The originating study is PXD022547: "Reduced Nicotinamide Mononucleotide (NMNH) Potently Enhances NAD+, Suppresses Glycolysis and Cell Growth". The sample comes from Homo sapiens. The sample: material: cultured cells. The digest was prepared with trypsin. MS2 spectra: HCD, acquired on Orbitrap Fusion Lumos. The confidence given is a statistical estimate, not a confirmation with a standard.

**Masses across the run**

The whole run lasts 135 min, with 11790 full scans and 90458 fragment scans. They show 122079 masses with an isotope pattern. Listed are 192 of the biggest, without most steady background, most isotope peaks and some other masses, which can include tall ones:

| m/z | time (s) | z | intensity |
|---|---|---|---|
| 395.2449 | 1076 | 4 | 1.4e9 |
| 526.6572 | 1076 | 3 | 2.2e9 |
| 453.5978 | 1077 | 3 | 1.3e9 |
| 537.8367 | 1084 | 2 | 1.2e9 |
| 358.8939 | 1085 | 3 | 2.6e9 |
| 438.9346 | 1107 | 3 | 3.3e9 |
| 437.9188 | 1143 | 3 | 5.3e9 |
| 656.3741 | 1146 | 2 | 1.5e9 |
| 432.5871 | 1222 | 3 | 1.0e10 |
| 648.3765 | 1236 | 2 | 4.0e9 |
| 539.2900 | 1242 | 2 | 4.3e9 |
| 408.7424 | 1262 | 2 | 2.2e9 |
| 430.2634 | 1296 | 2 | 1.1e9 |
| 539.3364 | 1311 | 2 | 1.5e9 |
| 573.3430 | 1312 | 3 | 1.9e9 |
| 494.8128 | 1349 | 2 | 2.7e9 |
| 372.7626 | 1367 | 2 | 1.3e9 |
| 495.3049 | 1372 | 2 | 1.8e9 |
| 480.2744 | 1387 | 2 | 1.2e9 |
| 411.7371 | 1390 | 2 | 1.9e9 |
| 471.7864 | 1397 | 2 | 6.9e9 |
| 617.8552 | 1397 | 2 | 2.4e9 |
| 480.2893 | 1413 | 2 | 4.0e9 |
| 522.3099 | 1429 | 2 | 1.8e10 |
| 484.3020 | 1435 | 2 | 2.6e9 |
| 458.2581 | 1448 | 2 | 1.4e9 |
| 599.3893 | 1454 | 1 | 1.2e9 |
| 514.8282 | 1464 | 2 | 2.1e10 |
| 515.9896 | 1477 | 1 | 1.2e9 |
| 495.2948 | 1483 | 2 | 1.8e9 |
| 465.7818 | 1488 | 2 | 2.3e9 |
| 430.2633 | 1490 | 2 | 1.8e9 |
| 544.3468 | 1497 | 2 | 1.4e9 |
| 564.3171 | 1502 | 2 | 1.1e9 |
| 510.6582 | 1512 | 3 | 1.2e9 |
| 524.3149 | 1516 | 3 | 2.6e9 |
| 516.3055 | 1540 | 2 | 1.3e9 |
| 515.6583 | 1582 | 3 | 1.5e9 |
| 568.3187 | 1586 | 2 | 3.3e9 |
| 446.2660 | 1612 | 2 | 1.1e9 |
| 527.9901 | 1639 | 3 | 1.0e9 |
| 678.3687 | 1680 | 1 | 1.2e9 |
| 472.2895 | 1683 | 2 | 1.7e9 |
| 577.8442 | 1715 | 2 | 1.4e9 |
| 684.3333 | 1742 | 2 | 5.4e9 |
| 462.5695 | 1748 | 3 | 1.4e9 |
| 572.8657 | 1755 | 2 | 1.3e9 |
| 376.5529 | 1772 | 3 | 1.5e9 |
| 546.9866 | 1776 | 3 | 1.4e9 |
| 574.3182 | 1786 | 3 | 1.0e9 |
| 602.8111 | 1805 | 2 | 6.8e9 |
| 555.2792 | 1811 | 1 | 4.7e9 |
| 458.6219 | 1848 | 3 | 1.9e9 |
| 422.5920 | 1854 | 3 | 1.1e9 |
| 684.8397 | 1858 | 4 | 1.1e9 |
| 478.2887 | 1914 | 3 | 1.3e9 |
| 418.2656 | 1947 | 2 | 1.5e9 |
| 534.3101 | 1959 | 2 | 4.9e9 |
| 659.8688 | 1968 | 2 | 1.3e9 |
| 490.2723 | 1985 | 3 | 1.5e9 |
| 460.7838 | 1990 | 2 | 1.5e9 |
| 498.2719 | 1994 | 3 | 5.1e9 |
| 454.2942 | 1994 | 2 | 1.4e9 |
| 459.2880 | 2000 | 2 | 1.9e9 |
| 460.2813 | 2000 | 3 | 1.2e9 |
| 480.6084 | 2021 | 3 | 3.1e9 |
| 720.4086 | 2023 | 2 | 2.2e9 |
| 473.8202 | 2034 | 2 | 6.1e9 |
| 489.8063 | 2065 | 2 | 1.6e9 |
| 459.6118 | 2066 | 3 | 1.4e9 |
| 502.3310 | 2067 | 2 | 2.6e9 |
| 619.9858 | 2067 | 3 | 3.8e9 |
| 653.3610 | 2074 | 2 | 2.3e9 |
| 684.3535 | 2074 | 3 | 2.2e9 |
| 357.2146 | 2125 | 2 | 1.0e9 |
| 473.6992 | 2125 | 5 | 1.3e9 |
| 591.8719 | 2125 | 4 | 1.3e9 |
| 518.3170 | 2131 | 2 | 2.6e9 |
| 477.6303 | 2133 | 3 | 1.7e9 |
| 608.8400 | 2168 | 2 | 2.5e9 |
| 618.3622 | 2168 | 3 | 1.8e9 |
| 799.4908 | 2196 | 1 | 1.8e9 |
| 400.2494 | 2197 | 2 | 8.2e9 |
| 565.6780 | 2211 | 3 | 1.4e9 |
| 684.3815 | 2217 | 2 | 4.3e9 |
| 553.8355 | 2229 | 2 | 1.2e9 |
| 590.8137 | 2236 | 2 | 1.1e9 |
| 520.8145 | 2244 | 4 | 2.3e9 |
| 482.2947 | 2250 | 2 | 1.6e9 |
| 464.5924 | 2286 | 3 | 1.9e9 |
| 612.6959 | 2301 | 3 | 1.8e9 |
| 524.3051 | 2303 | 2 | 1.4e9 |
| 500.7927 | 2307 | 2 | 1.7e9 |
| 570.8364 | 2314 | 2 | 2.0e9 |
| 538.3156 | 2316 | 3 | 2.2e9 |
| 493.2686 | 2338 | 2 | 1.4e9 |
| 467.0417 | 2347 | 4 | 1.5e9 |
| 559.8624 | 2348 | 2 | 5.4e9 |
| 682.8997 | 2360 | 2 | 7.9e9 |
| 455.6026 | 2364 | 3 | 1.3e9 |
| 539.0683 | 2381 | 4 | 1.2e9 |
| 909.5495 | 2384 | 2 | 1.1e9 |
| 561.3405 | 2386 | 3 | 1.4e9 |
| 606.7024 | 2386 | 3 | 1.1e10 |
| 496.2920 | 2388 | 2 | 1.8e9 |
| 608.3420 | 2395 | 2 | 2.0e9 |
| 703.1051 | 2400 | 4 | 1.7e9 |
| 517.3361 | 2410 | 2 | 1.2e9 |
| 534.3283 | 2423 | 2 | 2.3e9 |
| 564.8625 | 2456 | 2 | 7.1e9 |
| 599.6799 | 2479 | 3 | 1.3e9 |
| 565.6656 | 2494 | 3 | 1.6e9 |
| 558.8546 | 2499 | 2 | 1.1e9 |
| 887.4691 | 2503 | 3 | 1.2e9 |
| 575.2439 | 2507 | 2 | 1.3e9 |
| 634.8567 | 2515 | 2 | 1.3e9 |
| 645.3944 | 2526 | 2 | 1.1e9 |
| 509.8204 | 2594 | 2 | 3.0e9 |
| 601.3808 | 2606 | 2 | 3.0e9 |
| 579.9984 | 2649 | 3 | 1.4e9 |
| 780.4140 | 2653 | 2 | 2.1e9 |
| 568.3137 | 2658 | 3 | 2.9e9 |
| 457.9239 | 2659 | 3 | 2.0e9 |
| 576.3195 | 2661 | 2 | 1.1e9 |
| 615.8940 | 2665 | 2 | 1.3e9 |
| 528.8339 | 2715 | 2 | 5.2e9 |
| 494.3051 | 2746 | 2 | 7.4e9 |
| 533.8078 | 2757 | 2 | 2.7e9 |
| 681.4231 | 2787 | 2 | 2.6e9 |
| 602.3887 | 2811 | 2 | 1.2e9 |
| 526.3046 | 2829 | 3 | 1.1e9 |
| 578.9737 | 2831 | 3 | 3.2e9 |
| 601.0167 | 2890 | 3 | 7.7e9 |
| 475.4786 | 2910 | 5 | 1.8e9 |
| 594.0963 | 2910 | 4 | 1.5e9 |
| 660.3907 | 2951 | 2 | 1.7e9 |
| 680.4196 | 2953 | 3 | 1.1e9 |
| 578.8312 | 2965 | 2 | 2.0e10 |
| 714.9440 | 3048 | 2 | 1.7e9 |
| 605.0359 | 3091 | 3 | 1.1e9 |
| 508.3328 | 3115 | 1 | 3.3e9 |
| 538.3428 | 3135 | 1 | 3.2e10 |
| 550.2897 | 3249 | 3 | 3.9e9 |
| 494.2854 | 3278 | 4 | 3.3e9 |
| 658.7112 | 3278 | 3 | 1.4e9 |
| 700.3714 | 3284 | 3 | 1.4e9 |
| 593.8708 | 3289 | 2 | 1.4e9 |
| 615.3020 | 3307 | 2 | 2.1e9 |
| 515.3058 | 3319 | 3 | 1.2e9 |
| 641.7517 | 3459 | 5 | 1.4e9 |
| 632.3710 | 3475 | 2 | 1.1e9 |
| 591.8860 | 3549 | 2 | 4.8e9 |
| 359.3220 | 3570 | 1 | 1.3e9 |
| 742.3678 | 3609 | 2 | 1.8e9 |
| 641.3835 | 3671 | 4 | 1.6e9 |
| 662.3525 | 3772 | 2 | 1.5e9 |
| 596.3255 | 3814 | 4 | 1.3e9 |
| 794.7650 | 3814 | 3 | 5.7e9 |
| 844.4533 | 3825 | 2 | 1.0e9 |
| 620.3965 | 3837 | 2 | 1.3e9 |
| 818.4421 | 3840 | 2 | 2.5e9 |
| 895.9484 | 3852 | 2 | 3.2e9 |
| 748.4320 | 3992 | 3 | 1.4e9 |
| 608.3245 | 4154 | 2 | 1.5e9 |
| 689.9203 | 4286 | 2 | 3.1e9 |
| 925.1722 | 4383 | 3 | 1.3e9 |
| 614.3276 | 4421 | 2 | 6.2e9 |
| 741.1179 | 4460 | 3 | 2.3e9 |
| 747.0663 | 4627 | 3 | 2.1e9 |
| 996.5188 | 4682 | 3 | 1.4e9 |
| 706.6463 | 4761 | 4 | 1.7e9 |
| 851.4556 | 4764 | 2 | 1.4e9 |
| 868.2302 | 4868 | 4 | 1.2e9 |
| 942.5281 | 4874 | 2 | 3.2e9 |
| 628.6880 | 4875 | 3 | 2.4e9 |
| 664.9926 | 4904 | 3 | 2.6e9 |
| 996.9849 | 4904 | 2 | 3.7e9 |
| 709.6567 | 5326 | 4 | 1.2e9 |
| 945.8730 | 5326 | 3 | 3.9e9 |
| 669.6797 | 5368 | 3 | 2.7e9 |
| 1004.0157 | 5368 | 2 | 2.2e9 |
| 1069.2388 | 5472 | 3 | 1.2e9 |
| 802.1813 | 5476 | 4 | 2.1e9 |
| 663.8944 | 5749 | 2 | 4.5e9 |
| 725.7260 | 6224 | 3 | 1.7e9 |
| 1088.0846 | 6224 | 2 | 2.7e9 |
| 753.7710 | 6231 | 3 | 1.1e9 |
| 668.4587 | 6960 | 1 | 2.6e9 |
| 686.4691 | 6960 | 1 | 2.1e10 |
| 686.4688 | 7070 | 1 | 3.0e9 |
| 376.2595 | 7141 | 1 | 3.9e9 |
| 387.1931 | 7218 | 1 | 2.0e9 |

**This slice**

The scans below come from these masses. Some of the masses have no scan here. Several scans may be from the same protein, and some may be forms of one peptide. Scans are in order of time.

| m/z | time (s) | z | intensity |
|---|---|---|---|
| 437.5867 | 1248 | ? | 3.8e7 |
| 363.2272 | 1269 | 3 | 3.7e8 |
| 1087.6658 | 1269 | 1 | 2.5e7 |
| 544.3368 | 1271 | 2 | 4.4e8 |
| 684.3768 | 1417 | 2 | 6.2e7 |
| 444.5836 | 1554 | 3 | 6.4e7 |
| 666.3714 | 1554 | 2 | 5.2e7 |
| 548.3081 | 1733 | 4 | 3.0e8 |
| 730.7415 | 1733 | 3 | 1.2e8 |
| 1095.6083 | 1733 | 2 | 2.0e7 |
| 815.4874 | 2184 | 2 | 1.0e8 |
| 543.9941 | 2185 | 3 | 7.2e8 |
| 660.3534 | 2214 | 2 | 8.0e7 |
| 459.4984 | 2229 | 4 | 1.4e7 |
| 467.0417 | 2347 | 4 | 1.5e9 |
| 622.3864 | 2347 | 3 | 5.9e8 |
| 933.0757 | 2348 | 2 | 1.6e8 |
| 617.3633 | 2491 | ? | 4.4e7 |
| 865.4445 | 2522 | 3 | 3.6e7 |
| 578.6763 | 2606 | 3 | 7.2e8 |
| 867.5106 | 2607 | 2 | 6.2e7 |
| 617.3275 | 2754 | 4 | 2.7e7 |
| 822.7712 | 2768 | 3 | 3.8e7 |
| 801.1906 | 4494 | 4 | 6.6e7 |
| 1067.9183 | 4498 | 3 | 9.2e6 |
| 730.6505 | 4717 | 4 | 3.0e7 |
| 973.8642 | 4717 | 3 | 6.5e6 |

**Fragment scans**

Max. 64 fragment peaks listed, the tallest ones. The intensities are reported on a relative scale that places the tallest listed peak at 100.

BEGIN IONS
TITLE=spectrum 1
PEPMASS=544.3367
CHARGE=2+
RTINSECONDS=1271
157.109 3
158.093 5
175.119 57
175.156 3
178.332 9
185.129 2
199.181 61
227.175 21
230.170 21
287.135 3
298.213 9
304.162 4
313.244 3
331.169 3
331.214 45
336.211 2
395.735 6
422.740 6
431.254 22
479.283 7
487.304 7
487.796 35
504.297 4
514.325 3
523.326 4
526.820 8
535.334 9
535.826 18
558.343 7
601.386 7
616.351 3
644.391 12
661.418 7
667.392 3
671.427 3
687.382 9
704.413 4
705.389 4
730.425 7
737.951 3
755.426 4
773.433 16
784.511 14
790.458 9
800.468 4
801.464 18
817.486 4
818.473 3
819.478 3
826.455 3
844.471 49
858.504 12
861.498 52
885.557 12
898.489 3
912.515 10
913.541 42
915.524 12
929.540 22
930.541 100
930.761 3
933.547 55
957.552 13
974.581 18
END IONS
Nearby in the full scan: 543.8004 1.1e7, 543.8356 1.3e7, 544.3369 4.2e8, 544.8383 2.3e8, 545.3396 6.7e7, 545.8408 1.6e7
Matched peaks: 199.181 -> a2+, 175.119 -> y1+, 861.498 -> y5+, 844.471 -> y5-NH3+, 487.796 -> y6++, 431.254 -> y5++, 227.175 -> b2+, 230.170 -> whole tag, 535.826 -> parent-NH3++, 974.581 -> y6+, 773.433 -> y4-NH3+, 784.511 -> b5+, 957.552 -> y6-NH3+, 644.391 -> y3-NH3+, 535.334 -> parent-H2O++, 298.213 -> b3+, 687.382 -> internal AEK(+229.16)E, 790.458 -> y4+, 558.343 -> internal AEK(+229.16), 661.418 -> y3+, 479.283 -> y6-NH3++, 487.304 -> internal EK(+229.16), 422.740 -> y5-NH3++, 395.735 -> y4++, 158.093 -> y1-NH3+, 304.162 -> y2+, 671.427 -> internal LAEK(+229.16), 157.109 -> y1-H2O+, 616.351 -> internal EK(+229.16)E, 287.135 -> y2-NH3+, 185.129 -> internal LA
Match: LLAEK(+229.16)ER, probability 99%

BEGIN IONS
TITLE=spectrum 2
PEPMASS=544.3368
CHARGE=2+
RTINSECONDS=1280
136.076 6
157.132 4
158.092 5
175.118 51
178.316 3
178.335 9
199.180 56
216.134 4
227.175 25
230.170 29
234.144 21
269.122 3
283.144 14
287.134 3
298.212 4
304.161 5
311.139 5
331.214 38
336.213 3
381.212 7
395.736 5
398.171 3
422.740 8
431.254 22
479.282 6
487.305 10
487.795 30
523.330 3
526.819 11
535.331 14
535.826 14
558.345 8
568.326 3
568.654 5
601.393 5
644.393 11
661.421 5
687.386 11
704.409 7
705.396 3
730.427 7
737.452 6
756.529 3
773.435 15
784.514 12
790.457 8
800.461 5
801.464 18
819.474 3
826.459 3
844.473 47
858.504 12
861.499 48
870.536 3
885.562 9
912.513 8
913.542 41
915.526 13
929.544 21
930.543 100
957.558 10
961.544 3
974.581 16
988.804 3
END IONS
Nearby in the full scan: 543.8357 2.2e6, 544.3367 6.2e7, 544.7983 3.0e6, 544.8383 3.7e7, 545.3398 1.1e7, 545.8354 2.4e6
The same precursor as scan 1 and at about the same time. Recurring here: that scan's y2+, y3+, y4+, y4++, y5+, y5++, y6+ and y6++.
Matched peaks: 199.180 -> a2+, 175.118 -> y1+, 861.499 -> y5+, 844.473 -> y5-NH3+, 487.795 -> y6++, 230.170 -> whole tag, 227.175 -> b2+, 431.254 -> y5++, 974.581 -> y6+, 773.435 -> y4-NH3+, 535.331 -> parent-H2O++, 535.826 -> parent-NH3++, 784.514 -> b5+, 644.393 -> y3-NH3+, 687.386 -> internal AEK(+229.16)E, 957.558 -> y6-NH3+, 487.305 -> internal EK(+229.16), 422.740 -> y5-NH3++, 558.345 -> internal AEK(+229.16), 790.457 -> y4+, 479.282 -> y6-NH3++, 304.161 -> y2+, 661.421 -> y3+, 395.736 -> y4++, 158.092 -> y1-NH3+, 298.212 -> b3+, 287.134 -> y2-NH3+
Match: LLAEK(+229.16)ER, probability 99%

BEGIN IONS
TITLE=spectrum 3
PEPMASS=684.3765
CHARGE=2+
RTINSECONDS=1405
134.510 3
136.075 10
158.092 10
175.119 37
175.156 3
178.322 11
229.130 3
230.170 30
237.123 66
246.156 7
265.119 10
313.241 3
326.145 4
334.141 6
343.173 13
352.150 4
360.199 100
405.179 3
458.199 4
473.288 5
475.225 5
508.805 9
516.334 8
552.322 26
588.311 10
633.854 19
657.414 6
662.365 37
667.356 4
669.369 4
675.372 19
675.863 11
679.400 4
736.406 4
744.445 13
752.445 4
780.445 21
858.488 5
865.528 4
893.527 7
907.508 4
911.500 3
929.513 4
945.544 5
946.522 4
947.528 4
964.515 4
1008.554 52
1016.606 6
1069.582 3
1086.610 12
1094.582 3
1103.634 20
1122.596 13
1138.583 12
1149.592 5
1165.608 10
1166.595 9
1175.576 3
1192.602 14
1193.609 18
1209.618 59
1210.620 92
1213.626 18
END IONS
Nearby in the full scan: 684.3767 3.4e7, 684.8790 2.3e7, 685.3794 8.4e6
Matched peaks: 360.199 -> y3+, 237.123 -> a2+, 1008.554 -> b7+, 175.119 -> y1+, 230.170 -> whole tag, 552.322 -> y8++, 780.445 -> b5+, 1103.634 -> y8+, 675.372 -> parent-H2O++, 633.854 -> y9++, 343.173 -> y3-NH3+, 1122.596 -> b8+, 1086.610 -> y8-NH3+, 675.863 -> parent-NH3++, 588.311 -> y5+, 158.092 -> y1-NH3+, 136.075 -> immonium Y, 265.119 -> b2+, 508.805 -> y7++, 516.334 -> internal SAK(+229.16), 893.527 -> b6+, 246.156 -> y2+, 1016.606 -> y7+, 334.141 -> b3-H2O+, 657.414 -> internal AK(+229.16)LD, 473.288 -> y6++, 475.225 -> y4+, 865.528 -> a6+, 679.400 -> internal YSAK(+229.16), 352.150 -> b3+, 458.199 -> y4-NH3+, 752.445 -> a5+, 229.130 -> y2-NH3+, 405.179 -> b4-H2O+
Match: TYSAK(+229.16)LDNAR, probability 99%

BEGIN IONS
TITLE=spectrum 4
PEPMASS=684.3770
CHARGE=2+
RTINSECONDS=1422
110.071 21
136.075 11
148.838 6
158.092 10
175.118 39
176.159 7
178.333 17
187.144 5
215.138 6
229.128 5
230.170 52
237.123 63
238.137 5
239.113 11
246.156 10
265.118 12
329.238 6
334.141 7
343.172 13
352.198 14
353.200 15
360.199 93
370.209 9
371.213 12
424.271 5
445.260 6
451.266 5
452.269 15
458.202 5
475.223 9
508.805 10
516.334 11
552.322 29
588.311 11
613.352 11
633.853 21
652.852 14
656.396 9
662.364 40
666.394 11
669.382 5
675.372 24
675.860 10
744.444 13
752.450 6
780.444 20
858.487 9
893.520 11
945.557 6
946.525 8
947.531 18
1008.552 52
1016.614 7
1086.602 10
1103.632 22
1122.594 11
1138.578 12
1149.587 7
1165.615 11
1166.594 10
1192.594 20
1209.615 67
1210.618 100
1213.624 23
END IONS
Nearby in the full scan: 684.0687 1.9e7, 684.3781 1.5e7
Same precursor as scan 3 and at about the same time. Recurring here: scan 3's y3+, y4+, y5+, y7+, y7++, y8+, y8++ and y9++.
Matched peaks: 360.199 -> y3+, 237.123 -> a2+, 230.170 -> whole tag, 1008.552 -> b7+, 175.118 -> y1+, 552.322 -> y8++, 675.372 -> parent-H2O++, 1103.632 -> y8+, 633.853 -> y9++, 780.444 -> b5+, 343.172 -> y3-NH3+, 265.118 -> b2+, 893.520 -> b6+, 516.334 -> internal SAK(+229.16), 1122.594 -> b8+, 588.311 -> y5+, 136.075 -> immonium Y, 1086.602 -> y8-NH3+, 158.092 -> y1-NH3+, 675.860 -> parent-NH3++, 246.156 -> y2+, 508.805 -> y7++, 475.223 -> y4+, 334.141 -> b3-H2O+, 1016.614 -> y7+, 945.557 -> y6+, 752.450 -> a5+, 458.202 -> y4-NH3+, 229.128 -> y2-NH3+
Match: TYSAK(+229.16)LDNAR, probability 99%

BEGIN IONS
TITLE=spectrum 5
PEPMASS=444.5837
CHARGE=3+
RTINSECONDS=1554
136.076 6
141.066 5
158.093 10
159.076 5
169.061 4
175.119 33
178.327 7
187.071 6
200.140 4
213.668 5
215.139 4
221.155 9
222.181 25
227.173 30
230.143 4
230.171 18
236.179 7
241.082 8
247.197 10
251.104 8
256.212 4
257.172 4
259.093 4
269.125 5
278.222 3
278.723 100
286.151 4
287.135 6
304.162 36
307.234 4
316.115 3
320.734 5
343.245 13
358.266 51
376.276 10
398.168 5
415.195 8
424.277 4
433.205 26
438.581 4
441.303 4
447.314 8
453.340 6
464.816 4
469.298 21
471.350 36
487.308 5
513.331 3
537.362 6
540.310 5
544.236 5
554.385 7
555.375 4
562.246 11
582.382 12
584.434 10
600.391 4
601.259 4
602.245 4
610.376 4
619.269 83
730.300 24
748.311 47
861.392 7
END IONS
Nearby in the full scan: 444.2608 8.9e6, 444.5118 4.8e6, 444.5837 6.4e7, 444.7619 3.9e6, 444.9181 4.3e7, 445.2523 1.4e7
Matched peaks: 619.269 -> y5+, 748.311 -> y6+, 471.350 -> b2+, 304.162 -> y2+, 175.119 -> y1+, 227.173 -> b2-H2O++, 433.205 -> y3+, 730.300 -> y6-H2O+, 230.171 -> whole tag, 562.246 -> y4+, 158.093 -> y1-NH3+, 584.434 -> b3+, 415.195 -> y3-H2O+, 241.082 -> internal EE-H2O, 236.179 -> b2++, 861.392 -> y7+, 453.340 -> b2-H2O+, 187.071 -> internal EG, 287.135 -> y2-NH3+, 544.236 -> y4-H2O+, 159.076 -> internal EG-CO, 438.581 -> parent-H2O+++, 602.245 -> y5-NH3+, 259.093 -> internal EE, 601.259 -> y5-H2O+, 286.151 -> y2-H2O+, 169.061 -> internal EG-H2O, 316.115 -> internal EGE
Match: K(+229.16)LLEGEEER, probability 50%; (+229.16)-KLLEGEEER, probability 45%
These differ only in where the modification sits.

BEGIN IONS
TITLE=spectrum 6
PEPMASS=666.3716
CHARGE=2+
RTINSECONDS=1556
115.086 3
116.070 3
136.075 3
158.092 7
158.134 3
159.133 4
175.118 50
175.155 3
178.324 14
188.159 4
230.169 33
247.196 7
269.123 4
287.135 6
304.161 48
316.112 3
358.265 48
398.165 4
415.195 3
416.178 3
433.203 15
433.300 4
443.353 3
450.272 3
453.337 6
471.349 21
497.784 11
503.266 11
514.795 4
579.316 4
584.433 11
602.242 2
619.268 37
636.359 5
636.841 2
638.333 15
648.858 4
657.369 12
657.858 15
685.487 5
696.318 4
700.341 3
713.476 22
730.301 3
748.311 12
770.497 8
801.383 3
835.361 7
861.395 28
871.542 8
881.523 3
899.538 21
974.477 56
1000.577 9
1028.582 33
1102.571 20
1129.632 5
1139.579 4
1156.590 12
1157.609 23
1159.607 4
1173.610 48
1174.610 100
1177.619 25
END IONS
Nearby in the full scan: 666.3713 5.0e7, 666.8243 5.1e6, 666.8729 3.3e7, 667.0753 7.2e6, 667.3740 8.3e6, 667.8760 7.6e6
Matched peaks: 974.477 -> y8+, 175.118 -> y1+, 304.161 -> y2+, 358.265 -> b1+, 619.268 -> y5+, 1028.582 -> b7+, 230.169 -> whole tag, 861.395 -> y7+, 713.476 -> b4+, 899.538 -> b6+, 471.349 -> b2+, 433.203 -> y3+, 657.858 -> parent-NH3++, 748.311 -> y6+, 657.369 -> parent-H2O++, 584.433 -> b3+, 871.542 -> a6+, 770.497 -> b5+, 158.092 -> y1-NH3+, 453.337 -> b2-H2O+, 287.135 -> y2-NH3+, 579.316 -> b8++, 514.795 -> b7++, 316.112 -> internal EGE, 415.195 -> y3-H2O+, 450.272 -> b6++, 881.523 -> b6-H2O+, 730.301 -> y6-H2O+, 443.353 -> a2+, 416.178 -> y3-NH3+, 602.242 -> y5-NH3+
Match: (+229.16)-KLLEGEEER, probability 95%

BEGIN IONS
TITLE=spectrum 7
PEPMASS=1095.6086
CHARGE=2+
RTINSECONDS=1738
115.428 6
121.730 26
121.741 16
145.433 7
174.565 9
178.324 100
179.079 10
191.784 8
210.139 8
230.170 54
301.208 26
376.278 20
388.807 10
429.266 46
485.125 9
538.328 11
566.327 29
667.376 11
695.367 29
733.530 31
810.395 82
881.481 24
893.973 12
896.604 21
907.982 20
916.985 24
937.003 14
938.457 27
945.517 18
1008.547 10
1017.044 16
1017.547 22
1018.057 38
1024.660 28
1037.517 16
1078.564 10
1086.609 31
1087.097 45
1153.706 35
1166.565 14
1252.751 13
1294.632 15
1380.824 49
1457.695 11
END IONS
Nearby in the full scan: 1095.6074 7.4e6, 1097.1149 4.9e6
Matched peaks: 810.395 -> b5+, 230.170 -> whole tag, 1380.824 -> y7+, 429.266 -> b2+, 1087.097 -> parent-NH3++, 1153.706 -> y5+, 1086.609 -> parent-H2O++, 733.530 -> y2+, 695.367 -> b4+, 566.327 -> b3+, 1024.660 -> y4+, 938.457 -> b6+, 301.208 -> b1+, 881.481 -> y10++, 896.604 -> y3+, 376.278 -> y1+, 907.982 -> b11++, 945.517 -> y11++, 1037.517 -> b7+, 1294.632 -> b9+, 1166.565 -> b8+, 937.003 -> y11-NH3++, 1252.751 -> y6+, 1457.695 -> b10+, 538.328 -> a3+, 667.376 -> a4+
Match: (+229.16)-AQHEDQVEQYK(+229.16)K(+229.16), probability 99%

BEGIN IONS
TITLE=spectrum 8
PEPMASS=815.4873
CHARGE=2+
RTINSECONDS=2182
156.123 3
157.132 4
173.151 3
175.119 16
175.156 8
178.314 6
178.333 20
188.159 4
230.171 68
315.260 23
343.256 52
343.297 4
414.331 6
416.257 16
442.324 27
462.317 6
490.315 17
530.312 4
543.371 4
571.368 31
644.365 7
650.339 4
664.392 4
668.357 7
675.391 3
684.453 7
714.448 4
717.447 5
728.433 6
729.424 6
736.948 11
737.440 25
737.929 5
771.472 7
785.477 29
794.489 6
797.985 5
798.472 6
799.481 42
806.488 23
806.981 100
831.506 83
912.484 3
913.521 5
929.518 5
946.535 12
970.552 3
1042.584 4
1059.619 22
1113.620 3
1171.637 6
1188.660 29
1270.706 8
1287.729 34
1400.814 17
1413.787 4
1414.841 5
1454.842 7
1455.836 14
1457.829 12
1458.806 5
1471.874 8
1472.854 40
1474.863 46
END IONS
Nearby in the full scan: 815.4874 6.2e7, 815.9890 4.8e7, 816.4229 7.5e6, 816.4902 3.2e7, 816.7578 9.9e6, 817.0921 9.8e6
Matched peaks: 806.981 -> parent-NH3++, 831.506 -> y5+, 230.171 -> whole tag, 343.256 -> b1+, 799.481 -> b5+, 1287.729 -> y9+, 571.368 -> b3+, 1188.660 -> y8+, 442.324 -> b2+, 315.260 -> a1+, 806.488 -> parent-H2O++, 1059.619 -> y7+, 416.257 -> y5++, 175.119 -> y1+, 946.535 -> y6+, 1270.706 -> y9-NH3+, 684.453 -> b4+, 644.365 -> y9++, 728.433 -> b9++, 1171.637 -> y8-NH3+, 414.331 -> a2+, 913.521 -> b6+, 929.518 -> y6-NH3+, 530.312 -> y7++, 543.371 -> a3+, 1042.584 -> y7-NH3+, 970.552 -> b7+
Match: (+229.16)-LVEIDNGK(+229.16)QR, probability 99%

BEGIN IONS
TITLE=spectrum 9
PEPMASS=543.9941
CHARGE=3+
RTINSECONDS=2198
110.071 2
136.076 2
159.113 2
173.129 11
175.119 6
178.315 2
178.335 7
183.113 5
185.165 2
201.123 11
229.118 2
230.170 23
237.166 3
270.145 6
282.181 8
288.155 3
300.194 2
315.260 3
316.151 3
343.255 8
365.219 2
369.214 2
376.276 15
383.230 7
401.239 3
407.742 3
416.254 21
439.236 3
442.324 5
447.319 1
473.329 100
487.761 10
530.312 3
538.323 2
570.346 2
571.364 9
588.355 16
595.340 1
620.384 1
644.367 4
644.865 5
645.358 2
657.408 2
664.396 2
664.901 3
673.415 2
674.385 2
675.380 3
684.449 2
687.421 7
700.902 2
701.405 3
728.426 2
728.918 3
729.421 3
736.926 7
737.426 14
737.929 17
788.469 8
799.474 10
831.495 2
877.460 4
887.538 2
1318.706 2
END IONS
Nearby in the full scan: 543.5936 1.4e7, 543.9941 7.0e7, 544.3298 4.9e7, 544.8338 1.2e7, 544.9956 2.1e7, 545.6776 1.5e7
The same neutral mass as scan 8, in a different charge state and at about the same time. Recurring here: scan 8's b4+, b5+, b9++, y1+, y5+, y5++, y7++ and y9++.
Matched peaks: 230.170 -> whole tag, 416.254 -> y5++, 799.474 -> b5+, 571.364 -> b3+, 343.255 -> b1+, 175.119 -> y1+, 442.324 -> b2+, 644.865 -> y9++ isotope, 644.367 -> y9++, 315.260 -> a1+, 407.742 -> y5-NH3++, 664.901 -> b8++ isotope, 530.312 -> y7++, 538.323 -> parent-NH3+++, 728.426 -> b9++, 664.396 -> b8++, 684.449 -> b4+, 831.495 -> y5+
Match: (+229.16)-LVEIDNGK(+229.16)QR, probability 99%

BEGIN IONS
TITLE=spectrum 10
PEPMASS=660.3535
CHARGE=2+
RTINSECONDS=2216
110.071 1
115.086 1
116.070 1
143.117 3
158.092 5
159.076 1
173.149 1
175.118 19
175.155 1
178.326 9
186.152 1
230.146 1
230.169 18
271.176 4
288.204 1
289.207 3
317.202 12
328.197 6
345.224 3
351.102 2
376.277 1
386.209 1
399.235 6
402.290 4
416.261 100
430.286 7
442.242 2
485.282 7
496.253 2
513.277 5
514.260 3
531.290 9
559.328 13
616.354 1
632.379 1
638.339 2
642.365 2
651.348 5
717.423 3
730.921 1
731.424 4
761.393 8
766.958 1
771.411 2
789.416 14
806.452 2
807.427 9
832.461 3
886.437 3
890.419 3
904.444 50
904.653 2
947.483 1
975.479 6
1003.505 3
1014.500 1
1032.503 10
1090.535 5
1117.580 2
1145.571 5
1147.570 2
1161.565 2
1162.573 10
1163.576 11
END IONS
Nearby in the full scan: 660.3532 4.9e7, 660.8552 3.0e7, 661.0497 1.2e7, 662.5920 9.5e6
Matched peaks: 416.261 -> y4+, 904.444 -> b6+, 175.118 -> y1+, 230.169 -> whole tag, 789.416 -> b5+, 559.328 -> b3+, 317.202 -> b1+, 1032.503 -> b8+, 531.290 -> y5+, 430.286 -> b2+, 399.235 -> y4-NH3+, 975.479 -> b7+, 328.197 -> y3-NH3+, 158.092 -> y1-NH3+, 651.348 -> parent-H2O++, 402.290 -> a2+, 271.176 -> y2-NH3+, 289.207 -> a1+, 890.419 -> y8+, 886.437 -> b6-H2O+, 1003.505 -> y9+, 345.224 -> y3+, 514.260 -> y5-NH3+, 771.411 -> b5-H2O+, 642.365 -> b4-H2O+, 947.483 -> a7+, 1014.500 -> b8-H2O+, 288.204 -> y2+
Match: (+229.16)-SLETEN(+0.98)AGLR, probability 99%

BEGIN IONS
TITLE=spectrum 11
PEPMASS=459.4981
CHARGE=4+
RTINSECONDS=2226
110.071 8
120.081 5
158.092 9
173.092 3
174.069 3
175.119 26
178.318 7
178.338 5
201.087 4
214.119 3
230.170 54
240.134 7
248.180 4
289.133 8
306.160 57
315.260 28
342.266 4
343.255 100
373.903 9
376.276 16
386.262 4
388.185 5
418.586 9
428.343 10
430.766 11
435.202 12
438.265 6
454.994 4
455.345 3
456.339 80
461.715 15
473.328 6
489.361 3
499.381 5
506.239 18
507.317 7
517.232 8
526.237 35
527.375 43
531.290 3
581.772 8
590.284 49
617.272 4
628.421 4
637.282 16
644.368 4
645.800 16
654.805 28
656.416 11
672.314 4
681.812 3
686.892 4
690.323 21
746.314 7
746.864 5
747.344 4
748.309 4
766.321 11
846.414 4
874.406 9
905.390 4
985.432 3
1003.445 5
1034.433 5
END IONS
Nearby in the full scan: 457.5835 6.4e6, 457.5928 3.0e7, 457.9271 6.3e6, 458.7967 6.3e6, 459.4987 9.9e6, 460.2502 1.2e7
Matched peaks: 306.160 -> y2+, 230.170 -> whole tag, 526.237 -> y8++, 175.119 -> y1+, 506.239 -> y4+, 637.282 -> y5+, 461.715 -> y7++, 435.202 -> y3+, 766.321 -> y6+, 158.092 -> y1-NH3+, 289.133 -> y2-NH3+, 517.232 -> y8-H2O++, 1034.433 -> y8-NH3+, 748.309 -> y6-H2O+, 454.994 -> parent-H2O++++, 905.390 -> y7-NH3+
Match: LLAEK(+229.16)EREMAEMR, probability 99%

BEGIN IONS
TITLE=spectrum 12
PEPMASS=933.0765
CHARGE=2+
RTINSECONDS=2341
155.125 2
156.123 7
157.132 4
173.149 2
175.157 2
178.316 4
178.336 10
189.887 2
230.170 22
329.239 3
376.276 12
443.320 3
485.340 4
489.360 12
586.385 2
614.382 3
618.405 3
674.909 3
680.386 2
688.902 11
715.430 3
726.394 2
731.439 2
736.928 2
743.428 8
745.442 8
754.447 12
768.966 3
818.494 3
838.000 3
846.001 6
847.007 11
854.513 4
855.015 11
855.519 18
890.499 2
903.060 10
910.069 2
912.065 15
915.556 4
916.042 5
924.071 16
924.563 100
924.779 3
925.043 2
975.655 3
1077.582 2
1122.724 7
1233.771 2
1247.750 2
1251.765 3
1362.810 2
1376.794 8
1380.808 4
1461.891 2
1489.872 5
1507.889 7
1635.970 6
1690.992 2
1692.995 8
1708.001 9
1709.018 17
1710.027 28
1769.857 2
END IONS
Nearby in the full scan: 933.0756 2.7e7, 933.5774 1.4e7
Matched peaks: 924.563 -> parent-NH3++, 230.170 -> whole tag, 924.071 -> parent-H2O++, 376.276 -> y1+, 489.360 -> y2+, 688.902 -> b7++, 745.442 -> b8++, 743.428 -> b4+, 1376.794 -> b7+, 1122.724 -> y5+, 1489.872 -> b8+, 485.340 -> b2+, 1380.808 -> y7+, 1251.765 -> y6+, 715.430 -> a4+, 618.405 -> y3+, 614.382 -> b3+, 975.655 -> y4+, 329.239 -> b1+, 768.966 -> y8++, 1247.750 -> b6+, 736.928 -> b8-NH3++, 1461.891 -> a8+, 680.386 -> b7-NH3++, 1362.810 -> y7-H2O+, 890.499 -> b5+, 1233.771 -> y6-H2O+, 586.385 -> a3+, 726.394 -> b4-NH3+
Match: (+229.16)-VREEFK(+229.16)ELK(+229.16), probability 99%

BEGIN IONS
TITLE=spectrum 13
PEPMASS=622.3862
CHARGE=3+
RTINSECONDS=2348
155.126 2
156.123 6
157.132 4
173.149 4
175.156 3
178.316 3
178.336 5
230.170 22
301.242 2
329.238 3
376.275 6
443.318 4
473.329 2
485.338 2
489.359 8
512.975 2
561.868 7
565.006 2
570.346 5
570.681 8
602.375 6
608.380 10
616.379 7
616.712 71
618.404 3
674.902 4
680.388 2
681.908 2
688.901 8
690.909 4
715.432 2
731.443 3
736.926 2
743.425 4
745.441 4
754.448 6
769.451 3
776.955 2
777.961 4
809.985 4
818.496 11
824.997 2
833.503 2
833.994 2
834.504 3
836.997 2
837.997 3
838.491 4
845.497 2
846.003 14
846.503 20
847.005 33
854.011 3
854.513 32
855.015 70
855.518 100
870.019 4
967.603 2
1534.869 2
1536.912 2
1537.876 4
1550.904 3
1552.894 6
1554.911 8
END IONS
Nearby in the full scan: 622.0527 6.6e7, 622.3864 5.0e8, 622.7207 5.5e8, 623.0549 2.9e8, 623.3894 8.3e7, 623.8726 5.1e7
The same neutral mass as scan 12, at another charge and at about the same time. The peaks in common include scan 12's b1+, b2+, b4+, b7++, b8++, y1+, y2+ and y3+.
Matched peaks: 616.712 -> parent-NH3+++, 230.170 -> whole tag, 489.359 -> y2+, 688.901 -> b7++, 616.379 -> parent-H2O+++, 561.868 -> y5++, 376.275 -> y1+, 745.441 -> b8++, 690.909 -> y7++, 743.425 -> b4+, 618.404 -> y3+, 329.238 -> b1+, 680.388 -> b7-NH3++, 485.338 -> b2+, 512.975 -> y8+++, 1536.912 -> y8+, 301.242 -> a1+, 715.432 -> a4+, 736.926 -> b8-NH3++, 681.908 -> y7-H2O++
Match: (+229.16)-VREEFK(+229.16)ELK(+229.16), probability 99%

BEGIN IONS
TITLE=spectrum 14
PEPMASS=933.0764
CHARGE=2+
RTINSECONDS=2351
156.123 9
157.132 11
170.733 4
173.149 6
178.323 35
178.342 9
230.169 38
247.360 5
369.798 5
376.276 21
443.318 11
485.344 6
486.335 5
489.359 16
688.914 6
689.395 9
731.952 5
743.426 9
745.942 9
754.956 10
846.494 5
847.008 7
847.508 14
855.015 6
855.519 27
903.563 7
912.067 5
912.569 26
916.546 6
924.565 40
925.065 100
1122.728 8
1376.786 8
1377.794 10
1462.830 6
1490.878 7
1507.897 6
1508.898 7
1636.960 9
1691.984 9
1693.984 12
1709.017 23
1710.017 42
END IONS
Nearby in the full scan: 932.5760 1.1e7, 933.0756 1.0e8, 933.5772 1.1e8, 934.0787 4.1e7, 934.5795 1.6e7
The same precursor as scan 12 and at about the same time. The peaks in common include that scan's b2+, b4+, b7+, y1+, y2+ and y5+.
Matched peaks: 924.565 -> parent-NH3++, 230.169 -> whole tag, 376.276 -> y1+, 489.359 -> y2+, 1377.794 -> b7+ isotope, 743.426 -> b4+, 1376.786 -> b7+, 1122.728 -> y5+, 485.344 -> b2+
Match: (+229.16)-VREEFK(+229.16)ELK(+229.16), probability 95%

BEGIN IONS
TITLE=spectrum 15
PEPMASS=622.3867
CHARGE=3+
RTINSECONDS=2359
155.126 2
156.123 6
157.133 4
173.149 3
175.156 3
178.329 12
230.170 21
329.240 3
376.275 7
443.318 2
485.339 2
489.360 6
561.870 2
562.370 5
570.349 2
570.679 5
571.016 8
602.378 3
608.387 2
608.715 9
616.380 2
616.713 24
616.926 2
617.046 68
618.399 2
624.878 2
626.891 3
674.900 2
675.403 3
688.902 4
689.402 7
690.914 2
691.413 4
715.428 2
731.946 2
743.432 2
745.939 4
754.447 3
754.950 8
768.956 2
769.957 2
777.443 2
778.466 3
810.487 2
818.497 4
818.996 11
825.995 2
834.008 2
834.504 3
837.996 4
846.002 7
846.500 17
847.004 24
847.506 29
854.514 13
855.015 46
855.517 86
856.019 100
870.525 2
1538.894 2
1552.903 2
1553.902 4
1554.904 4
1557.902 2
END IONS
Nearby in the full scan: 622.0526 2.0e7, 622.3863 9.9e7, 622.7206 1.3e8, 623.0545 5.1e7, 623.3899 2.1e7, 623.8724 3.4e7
Same neutral mass as scan 14, at another charge and at about the same time. Shared peaks include that scan's b2+, b4+, y1+ and y2+.
Matched peaks: 616.713 -> parent-NH3+++, 230.170 -> whole tag, 376.275 -> y1+, 689.402 -> b7++ isotope, 489.360 -> y2+, 688.902 -> b7++, 329.240 -> b1+, 618.399 -> y3+, 485.339 -> b2+, 690.914 -> y7++, 743.432 -> b4+, 616.380 -> parent-H2O+++, 768.956 -> y8++, 715.428 -> a4+, 561.870 -> y5++
Match: (+229.16)-VREEFK(+229.16)ELK(+229.16), probability 90%

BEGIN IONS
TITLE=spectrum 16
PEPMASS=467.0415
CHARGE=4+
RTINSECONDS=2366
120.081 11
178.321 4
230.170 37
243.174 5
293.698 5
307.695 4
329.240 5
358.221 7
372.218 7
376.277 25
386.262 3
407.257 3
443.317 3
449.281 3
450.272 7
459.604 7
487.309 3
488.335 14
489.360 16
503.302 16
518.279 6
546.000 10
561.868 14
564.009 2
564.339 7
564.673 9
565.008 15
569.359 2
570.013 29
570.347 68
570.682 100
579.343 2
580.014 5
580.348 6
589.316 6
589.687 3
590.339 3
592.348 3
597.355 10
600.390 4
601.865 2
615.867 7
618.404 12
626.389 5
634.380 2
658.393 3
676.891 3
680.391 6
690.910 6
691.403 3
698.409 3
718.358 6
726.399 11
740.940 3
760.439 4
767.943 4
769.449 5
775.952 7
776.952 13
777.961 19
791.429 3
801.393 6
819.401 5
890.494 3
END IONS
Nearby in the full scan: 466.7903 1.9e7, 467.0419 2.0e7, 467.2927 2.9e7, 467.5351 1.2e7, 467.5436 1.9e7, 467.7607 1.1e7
Same neutral mass as scan 13, in a different charge state and at about the same time. The peaks in common include scan 13's b1+, y1+, y2+, y3+, y5++ and y7++.
Matched peaks: 230.170 -> whole tag, 376.277 -> y1+, 489.360 -> y2+, 561.868 -> y5++, 488.335 -> y4++, 618.404 -> y3+, 726.399 -> b4-NH3+, 120.081 -> immonium F, 597.355 -> b3-NH3+, 459.604 -> b7+++, 615.867 -> b6-NH3++, 372.218 -> b4++, 690.910 -> y7++, 680.391 -> b7-NH3++, 243.174 -> b2++, 329.240 -> b1+, 626.389 -> y6++, 307.695 -> b3++, 600.390 -> y3-H2O+, 890.494 -> b5+, 634.380 -> internal EFK(+229.16)
Match: (+229.16)-VREEFK(+229.16)ELK(+229.16), probability 99%

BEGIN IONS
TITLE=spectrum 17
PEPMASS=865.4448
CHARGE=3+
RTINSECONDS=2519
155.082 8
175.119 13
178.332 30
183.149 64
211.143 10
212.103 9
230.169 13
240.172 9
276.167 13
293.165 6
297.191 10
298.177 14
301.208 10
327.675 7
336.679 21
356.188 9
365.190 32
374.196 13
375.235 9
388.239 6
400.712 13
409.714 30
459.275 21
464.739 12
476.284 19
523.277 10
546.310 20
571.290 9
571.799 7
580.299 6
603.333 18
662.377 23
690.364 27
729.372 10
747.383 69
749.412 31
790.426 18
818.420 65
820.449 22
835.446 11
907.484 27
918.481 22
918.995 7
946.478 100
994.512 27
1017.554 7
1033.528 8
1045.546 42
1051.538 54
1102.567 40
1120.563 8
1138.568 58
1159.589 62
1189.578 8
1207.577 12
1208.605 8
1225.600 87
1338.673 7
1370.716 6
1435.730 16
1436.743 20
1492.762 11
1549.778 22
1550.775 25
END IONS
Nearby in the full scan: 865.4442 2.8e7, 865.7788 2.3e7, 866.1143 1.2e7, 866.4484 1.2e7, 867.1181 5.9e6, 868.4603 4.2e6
Matched peaks: 946.478 -> b9+, 1225.600 -> y13+, 747.383 -> b7+, 818.420 -> b8+, 183.149 -> internal PI-CO, 1159.589 -> b12+, 1138.568 -> y12+, 1051.538 -> y11+, 1045.546 -> b10+, 1102.567 -> b11+, 749.412 -> y7+, 994.512 -> y10+, 690.364 -> b6+, 907.484 -> y9+, 1550.775 -> y17+ isotope, 662.377 -> y6+, 820.449 -> y8+, 918.481 -> a9+, 1549.778 -> y17+, 459.275 -> b3+, 546.310 -> b4+, 1436.743 -> y15+ isotope, 476.284 -> y4+, 603.333 -> b5+, 790.426 -> a8+, 1435.730 -> y15+, 298.177 -> internal PIS, 175.119 -> y1+, 276.167 -> y2+, 230.169 -> whole tag, 1492.762 -> y16+, 211.143 -> internal PI, 301.208 -> b1+, 729.372 -> b7-H2O+, 375.235 -> y3+, 212.103 -> internal GGP, 1120.563 -> y12-H2O+, 155.082 -> internal GP, 1033.528 -> y11-H2O+, 1017.554 -> a10+, 1338.673 -> y14+, 388.239 -> b2+
Match: (+229.16)-ASASGSGAQVGGPISSGSSASSVTVTR, probability 99%

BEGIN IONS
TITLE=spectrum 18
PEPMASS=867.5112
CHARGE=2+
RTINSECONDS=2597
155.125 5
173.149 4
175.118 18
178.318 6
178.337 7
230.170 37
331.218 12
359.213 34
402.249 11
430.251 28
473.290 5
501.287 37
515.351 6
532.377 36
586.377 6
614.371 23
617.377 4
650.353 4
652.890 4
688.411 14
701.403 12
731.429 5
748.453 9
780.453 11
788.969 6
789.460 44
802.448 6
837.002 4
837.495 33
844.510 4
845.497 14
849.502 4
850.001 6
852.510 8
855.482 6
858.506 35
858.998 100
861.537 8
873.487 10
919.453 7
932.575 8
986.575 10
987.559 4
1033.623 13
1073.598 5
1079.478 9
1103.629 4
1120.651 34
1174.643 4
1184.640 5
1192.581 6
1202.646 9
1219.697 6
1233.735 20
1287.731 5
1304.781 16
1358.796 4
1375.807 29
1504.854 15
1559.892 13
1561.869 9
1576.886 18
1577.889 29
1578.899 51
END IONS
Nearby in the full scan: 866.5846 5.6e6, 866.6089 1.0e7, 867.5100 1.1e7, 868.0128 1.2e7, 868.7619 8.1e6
Matched peaks: 858.998 -> parent-NH3++, 501.287 -> b3+, 230.170 -> whole tag, 532.377 -> y2+, 858.506 -> parent-H2O++, 1120.651 -> y8+, 359.213 -> b1+, 1375.807 -> y11+, 430.251 -> b2+, 614.371 -> b4+, 1233.735 -> y9+, 175.118 -> y1+, 1304.781 -> y10+, 845.497 -> a7+, 688.411 -> y11++, 1033.623 -> y7+, 1559.892 -> b11+, 701.403 -> b5+, 331.218 -> a1+, 402.249 -> a2+, 780.453 -> b11++, 986.575 -> b8+, 873.487 -> b7+, 1202.646 -> b10+, 748.453 -> y4+, 932.575 -> y6+, 861.537 -> y5+, 515.351 -> y2-NH3+, 802.448 -> b6+, 855.482 -> b7-H2O+, 586.377 -> a4+, 1184.640 -> b10-H2O+, 473.290 -> a3+, 1287.731 -> y10-NH3+, 731.429 -> y4-NH3+, 1073.598 -> b9+, 1103.629 -> y8-NH3+, 1358.796 -> y11-NH3+, 617.377 -> y9++, 844.510 -> y5-NH3+, 652.890 -> y10++
Match: (+229.16)-EAALSTALSEK(+229.16)R, probability 99%

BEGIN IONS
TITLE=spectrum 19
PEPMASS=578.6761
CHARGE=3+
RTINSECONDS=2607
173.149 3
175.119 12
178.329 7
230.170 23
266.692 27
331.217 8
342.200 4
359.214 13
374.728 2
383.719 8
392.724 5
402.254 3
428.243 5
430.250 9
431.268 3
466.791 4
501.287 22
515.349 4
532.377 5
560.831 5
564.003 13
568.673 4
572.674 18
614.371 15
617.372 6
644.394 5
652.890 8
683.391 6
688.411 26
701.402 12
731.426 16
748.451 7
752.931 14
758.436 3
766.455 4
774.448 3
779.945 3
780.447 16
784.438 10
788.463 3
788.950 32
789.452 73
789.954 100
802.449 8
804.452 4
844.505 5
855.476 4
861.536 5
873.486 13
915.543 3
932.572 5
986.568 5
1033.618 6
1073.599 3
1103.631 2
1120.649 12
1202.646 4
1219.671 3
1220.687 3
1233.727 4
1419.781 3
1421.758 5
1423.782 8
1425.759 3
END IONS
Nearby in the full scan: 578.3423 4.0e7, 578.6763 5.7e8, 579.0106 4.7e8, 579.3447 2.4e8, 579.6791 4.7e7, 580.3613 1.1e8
The same neutral mass as scan 18, at another charge and at about the same time. Shared peaks include that scan's y5+, y6+, y7+, y8+, y9+, y9++, y10++ and y11++.
Matched peaks: 266.692 -> y2++, 688.411 -> y11++, 230.170 -> whole tag, 501.287 -> b3+, 572.674 -> parent-H2O+++, 731.426 -> y4-NH3+, 614.371 -> b4+, 873.486 -> b7+, 359.214 -> b1+, 1120.649 -> y8+, 175.119 -> y1+, 701.402 -> b5+, 784.438 -> b6-H2O+, 430.250 -> b2+, 802.449 -> b6+, 652.890 -> y10++, 331.217 -> y3++, 748.451 -> y4+, 617.372 -> y9++, 683.391 -> b5-H2O+, 1033.618 -> y7+, 932.572 -> y6+, 532.377 -> y2+, 844.505 -> y5-NH3+, 644.394 -> y3-NH3+, 861.536 -> y5+, 986.568 -> b8+, 560.831 -> y8++, 515.349 -> y2-NH3+, 466.791 -> y6++, 855.476 -> b7-H2O+, 1202.646 -> b10+, 1233.727 -> y9+, 431.268 -> y5++, 915.543 -> y6-NH3+, 402.254 -> a2+, 1073.599 -> b9+, 1103.631 -> y8-NH3+, 374.728 -> y4++
Match: (+229.16)-EAALSTALSEK(+229.16)R, probability 99%

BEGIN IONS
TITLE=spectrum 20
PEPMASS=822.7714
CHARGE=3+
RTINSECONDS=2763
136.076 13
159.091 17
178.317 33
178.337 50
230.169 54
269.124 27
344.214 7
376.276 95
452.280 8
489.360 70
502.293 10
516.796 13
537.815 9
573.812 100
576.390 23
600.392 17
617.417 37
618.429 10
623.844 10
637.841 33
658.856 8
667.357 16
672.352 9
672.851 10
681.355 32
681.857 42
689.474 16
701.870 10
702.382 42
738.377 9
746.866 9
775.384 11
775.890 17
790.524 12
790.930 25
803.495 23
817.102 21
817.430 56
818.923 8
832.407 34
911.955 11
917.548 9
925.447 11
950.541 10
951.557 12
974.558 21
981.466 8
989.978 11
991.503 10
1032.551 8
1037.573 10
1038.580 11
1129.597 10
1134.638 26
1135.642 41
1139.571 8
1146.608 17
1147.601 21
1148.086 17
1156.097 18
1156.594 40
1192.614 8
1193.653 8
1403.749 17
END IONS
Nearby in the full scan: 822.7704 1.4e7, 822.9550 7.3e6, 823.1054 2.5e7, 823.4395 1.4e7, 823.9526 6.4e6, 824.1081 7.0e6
Matched peaks: 573.812 -> b6++, 376.276 -> y1+, 489.360 -> y2+, 817.430 -> parent-NH3+++ isotope, 230.169 -> whole tag, 681.857 -> b8++ isotope, 617.417 -> y3+, 832.407 -> b11++, 637.841 -> b7++, 681.355 -> b8++, 803.495 -> y4+, 974.558 -> y6+, 817.102 -> parent-NH3+++, 600.392 -> y3-NH3+, 1146.608 -> b6+, 159.091 -> immonium W, 775.890 -> b10++ isotope, 775.384 -> b10++, 925.447 -> b12++, 1129.597 -> b6-NH3+, 672.851 -> b8-NH3++, 917.548 -> y5+, 746.866 -> b9++, 672.352 -> b8-H2O++, 1192.614 -> y8+, 344.214 -> b1+
Match: (+229.16)-NK(+229.16)SNEDQSMGNWQIK(+229.16), probability 99%

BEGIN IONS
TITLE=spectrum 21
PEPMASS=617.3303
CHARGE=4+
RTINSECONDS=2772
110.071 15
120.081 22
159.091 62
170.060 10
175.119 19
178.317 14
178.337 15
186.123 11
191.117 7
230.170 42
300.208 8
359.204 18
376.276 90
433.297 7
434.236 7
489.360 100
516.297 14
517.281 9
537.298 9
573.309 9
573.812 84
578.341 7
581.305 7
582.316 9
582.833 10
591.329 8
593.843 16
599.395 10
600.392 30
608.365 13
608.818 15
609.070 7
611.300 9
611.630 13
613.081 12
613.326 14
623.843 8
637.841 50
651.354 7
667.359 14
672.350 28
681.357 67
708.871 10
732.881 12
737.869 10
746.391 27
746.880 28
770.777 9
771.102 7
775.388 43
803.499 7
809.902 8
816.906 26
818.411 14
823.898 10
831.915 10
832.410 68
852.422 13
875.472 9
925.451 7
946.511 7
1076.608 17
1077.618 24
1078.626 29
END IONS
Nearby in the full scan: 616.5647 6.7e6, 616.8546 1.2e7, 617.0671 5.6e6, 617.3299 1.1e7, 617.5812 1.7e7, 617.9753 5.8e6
The same neutral mass as scan 20, in a different charge state and at about the same time. The peaks in common include scan 20's b8++, b9++, b10++, b11++, b12++, y1+, y2+ and y4+.
Matched peaks: 489.360 -> y2+, 376.276 -> y1+, 573.812 -> b6++, 832.410 -> b11++, 681.357 -> b8++, 159.091 -> immonium W, 637.841 -> b7++, 775.388 -> b10++, 230.170 -> whole tag, 600.392 -> y3-NH3+, 746.880 -> b9++, 672.350 -> b8-H2O++, 516.297 -> b5++, 823.898 -> b11-NH3++, 737.869 -> b9-H2O++, 803.499 -> y4+, 925.451 -> b12++
Match: (+229.16)-NK(+229.16)SNEDQSMGNWQIK(+229.16), probability 99%

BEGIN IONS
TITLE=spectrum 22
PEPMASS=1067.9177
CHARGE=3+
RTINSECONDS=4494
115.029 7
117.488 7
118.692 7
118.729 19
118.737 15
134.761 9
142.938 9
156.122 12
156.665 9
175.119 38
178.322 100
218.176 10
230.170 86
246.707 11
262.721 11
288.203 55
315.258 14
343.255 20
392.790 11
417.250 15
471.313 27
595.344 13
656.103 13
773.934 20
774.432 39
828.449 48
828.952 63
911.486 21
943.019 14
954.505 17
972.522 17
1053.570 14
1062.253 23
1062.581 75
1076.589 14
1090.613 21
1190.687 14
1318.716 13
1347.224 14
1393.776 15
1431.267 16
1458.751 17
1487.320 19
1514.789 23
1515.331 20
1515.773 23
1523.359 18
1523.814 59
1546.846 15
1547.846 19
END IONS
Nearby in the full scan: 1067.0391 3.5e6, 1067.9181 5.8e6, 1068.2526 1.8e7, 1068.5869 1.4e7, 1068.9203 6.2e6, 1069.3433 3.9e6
Matched peaks: 230.170 -> whole tag, 1062.581 -> parent-NH3+++ isotope, 828.952 -> y11++ isotope, 288.203 -> y2+, 828.449 -> y11++, 175.119 -> y1+, 471.313 -> b2+, 1062.253 -> parent-NH3+++, 911.486 -> b11++, 773.934 -> b9++, 343.255 -> b1+, 1547.846 -> b9+ isotope, 1546.846 -> b9+, 417.250 -> y3+, 315.258 -> a1+, 595.344 -> b6++
Match: (+229.16)-LQTMK(+229.16)EELDFQK(+229.16)NIYSEELR, probability 90%

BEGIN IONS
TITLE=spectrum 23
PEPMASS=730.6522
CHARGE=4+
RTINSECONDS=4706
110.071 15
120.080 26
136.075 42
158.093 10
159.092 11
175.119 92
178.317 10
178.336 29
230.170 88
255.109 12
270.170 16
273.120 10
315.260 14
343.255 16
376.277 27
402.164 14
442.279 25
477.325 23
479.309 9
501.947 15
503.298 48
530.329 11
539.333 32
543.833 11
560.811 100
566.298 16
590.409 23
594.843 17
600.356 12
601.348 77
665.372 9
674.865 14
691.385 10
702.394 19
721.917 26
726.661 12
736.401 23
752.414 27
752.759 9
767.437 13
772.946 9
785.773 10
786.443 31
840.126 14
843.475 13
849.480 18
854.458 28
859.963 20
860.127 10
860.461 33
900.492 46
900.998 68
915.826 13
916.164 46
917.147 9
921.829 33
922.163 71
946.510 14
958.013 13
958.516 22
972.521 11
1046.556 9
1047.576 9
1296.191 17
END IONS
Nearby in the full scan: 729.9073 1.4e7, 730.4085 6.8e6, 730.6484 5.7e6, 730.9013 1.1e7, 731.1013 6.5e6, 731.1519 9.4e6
Matched peaks: 560.811 -> y9++, 175.119 -> y1+, 230.170 -> whole tag, 601.348 -> b6++, 900.998 -> b11++ isotope, 503.298 -> y8++, 900.492 -> b11++, 136.075 -> immonium Y, 860.461 -> y14++ isotope, 786.443 -> b9++, 752.414 -> b15+++, 721.917 -> b8++, 736.401 -> y6+, 958.516 -> b12++ isotope, 859.963 -> y14++, 849.480 -> y7+, 566.298 -> y4+, 343.255 -> b1+, 674.865 -> y11++, 315.260 -> a1+, 915.826 -> b19+++, 958.013 -> b12++, 600.356 -> b3+, 543.833 -> b5++, 158.093 -> y1-NH3+, 273.120 -> y2-NH3+, 665.372 -> y5+, 479.309 -> b4++
Match: (+229.16)-LQEK(+229.16)EDLQELN(+0.98)DRLAVYIDR, probability 99%

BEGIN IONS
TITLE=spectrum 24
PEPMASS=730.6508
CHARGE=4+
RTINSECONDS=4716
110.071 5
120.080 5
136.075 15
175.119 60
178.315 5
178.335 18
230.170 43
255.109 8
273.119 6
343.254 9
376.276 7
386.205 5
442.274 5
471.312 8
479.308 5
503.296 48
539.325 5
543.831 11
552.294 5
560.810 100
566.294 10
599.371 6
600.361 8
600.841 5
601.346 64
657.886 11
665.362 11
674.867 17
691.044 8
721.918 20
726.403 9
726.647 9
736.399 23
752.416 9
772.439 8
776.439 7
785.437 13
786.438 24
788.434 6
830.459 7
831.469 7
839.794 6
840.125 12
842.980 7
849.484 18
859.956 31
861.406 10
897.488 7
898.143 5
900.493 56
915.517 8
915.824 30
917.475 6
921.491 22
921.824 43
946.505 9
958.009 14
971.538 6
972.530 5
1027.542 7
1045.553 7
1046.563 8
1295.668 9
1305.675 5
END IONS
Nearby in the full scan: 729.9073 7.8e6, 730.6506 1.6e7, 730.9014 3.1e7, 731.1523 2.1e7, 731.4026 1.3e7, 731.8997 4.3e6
The same precursor as scan 23 and at about the same time. Recurring here: scan 23's y4+, y5+, y6+, y7+, y8++, y9++, y11++ and y14++.
Matched peaks: 560.810 -> y9++, 601.346 -> b6++, 175.119 -> y1+, 900.493 -> b11++, 503.296 -> y8++, 230.170 -> whole tag, 859.956 -> y14++, 915.824 -> b19+++, 786.438 -> b9++, 736.399 -> y6+, 721.918 -> b8++, 849.484 -> y7+, 674.867 -> y11++, 136.075 -> immonium Y, 958.009 -> b12++, 785.437 -> b16+++, 840.125 -> b17+++ isotope, 543.831 -> b5++, 665.362 -> y5+, 657.886 -> b7++, 566.294 -> y4+, 752.416 -> b15+++, 343.254 -> b1+, 726.403 -> parent-NH3++++, 726.647 -> parent-NH3++++ isotope, 471.312 -> b2+, 600.361 -> b3+, 691.044 -> b13+++, 831.469 -> y7-H2O+, 1027.542 -> b13-NH3++, 842.980 -> b10++, 839.794 -> b17+++, 273.119 -> y2-NH3+, 917.475 -> y15++, 479.308 -> b4++, 552.294 -> y9-NH3++, 386.205 -> y3-NH3+
Match: (+229.16)-LQEK(+229.16)EDLQELN(+0.98)DRLAVYIDR, probability 99%

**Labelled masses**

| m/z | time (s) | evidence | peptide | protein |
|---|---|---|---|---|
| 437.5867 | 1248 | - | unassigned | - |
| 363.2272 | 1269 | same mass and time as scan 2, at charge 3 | LLAEK(+229.16)ER | LMNA |
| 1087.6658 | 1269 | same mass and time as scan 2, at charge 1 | LLAEK(+229.16)ER | LMNA |
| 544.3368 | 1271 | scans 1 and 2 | LLAEK(+229.16)ER | LMNA |
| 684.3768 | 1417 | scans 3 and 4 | TYSAK(+229.16)LDNAR | LMNA |
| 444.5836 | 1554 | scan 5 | K(+229.16)LLEGEEER (site uncertain) | LMNA (or a close relative) |
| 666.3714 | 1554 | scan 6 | (+229.16)-KLLEGEEER | LMNA (or a close relative) |
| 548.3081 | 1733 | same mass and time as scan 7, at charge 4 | (+229.16)-AQHEDQVEQYK(+229.16)K(+229.16) | LMNA |
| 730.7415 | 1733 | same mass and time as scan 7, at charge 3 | (+229.16)-AQHEDQVEQYK(+229.16)K(+229.16) | LMNA |
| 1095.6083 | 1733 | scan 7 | (+229.16)-AQHEDQVEQYK(+229.16)K(+229.16) | LMNA |
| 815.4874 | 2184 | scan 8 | (+229.16)-LVEIDNGK(+229.16)QR | LMNA |
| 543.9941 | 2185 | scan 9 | (+229.16)-LVEIDNGK(+229.16)QR | LMNA |
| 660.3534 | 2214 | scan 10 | (+229.16)-SLETEN(+0.98)AGLR | LMNA |
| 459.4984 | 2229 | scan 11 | LLAEK(+229.16)EREMAEMR | LMNA |
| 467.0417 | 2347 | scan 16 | (+229.16)-VREEFK(+229.16)ELK(+229.16) | LMNA |
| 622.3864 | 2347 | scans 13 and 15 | (+229.16)-VREEFK(+229.16)ELK(+229.16) | LMNA |
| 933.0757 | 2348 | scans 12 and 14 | (+229.16)-VREEFK(+229.16)ELK(+229.16) | LMNA |
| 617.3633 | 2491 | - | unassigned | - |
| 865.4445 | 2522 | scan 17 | (+229.16)-ASASGSGAQVGGPISSGSSASSVTVTR | LMNA |
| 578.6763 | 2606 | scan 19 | (+229.16)-EAALSTALSEK(+229.16)R | LMNA |
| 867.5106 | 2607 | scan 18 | (+229.16)-EAALSTALSEK(+229.16)R | LMNA |
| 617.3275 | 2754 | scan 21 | (+229.16)-NK(+229.16)SNEDQSMGNWQIK(+229.16) | LMNA |
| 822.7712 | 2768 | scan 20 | (+229.16)-NK(+229.16)SNEDQSMGNWQIK(+229.16) | LMNA |
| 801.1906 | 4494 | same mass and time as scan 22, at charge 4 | (+229.16)-LQTMK(+229.16)EELDFQK(+229.16)NIYSEELR | LMNA |
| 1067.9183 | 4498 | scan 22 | (+229.16)-LQTMK(+229.16)EELDFQK(+229.16)NIYSEELR | LMNA |
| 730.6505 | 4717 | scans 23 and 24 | (+229.16)-LQEK(+229.16)EDLQELN(+0.98)DRLAVYIDR | LMNA |
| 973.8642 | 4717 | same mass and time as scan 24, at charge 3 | (+229.16)-LQEK(+229.16)EDLQELN(+0.98)DRLAVYIDR | LMNA |

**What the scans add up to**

- Scans 1, 2, 3, 4, 5, 6, 7, 8, 9, 10, 11, 12, 13, 14, 15, 16, 17, 18, 19, 20, 21, 22, 23 and 24: 13 peptides of Prelamin-A/C (LMNA, P02545). These scans cover residues 29-48, 51-60, 109-117, 145-156, 197-216, 226-235, 250-261, 266-275, 337-349, 378-386, 456-470 and 598-624 of its 664 residues. 1 of the peptides could also come from a close relative.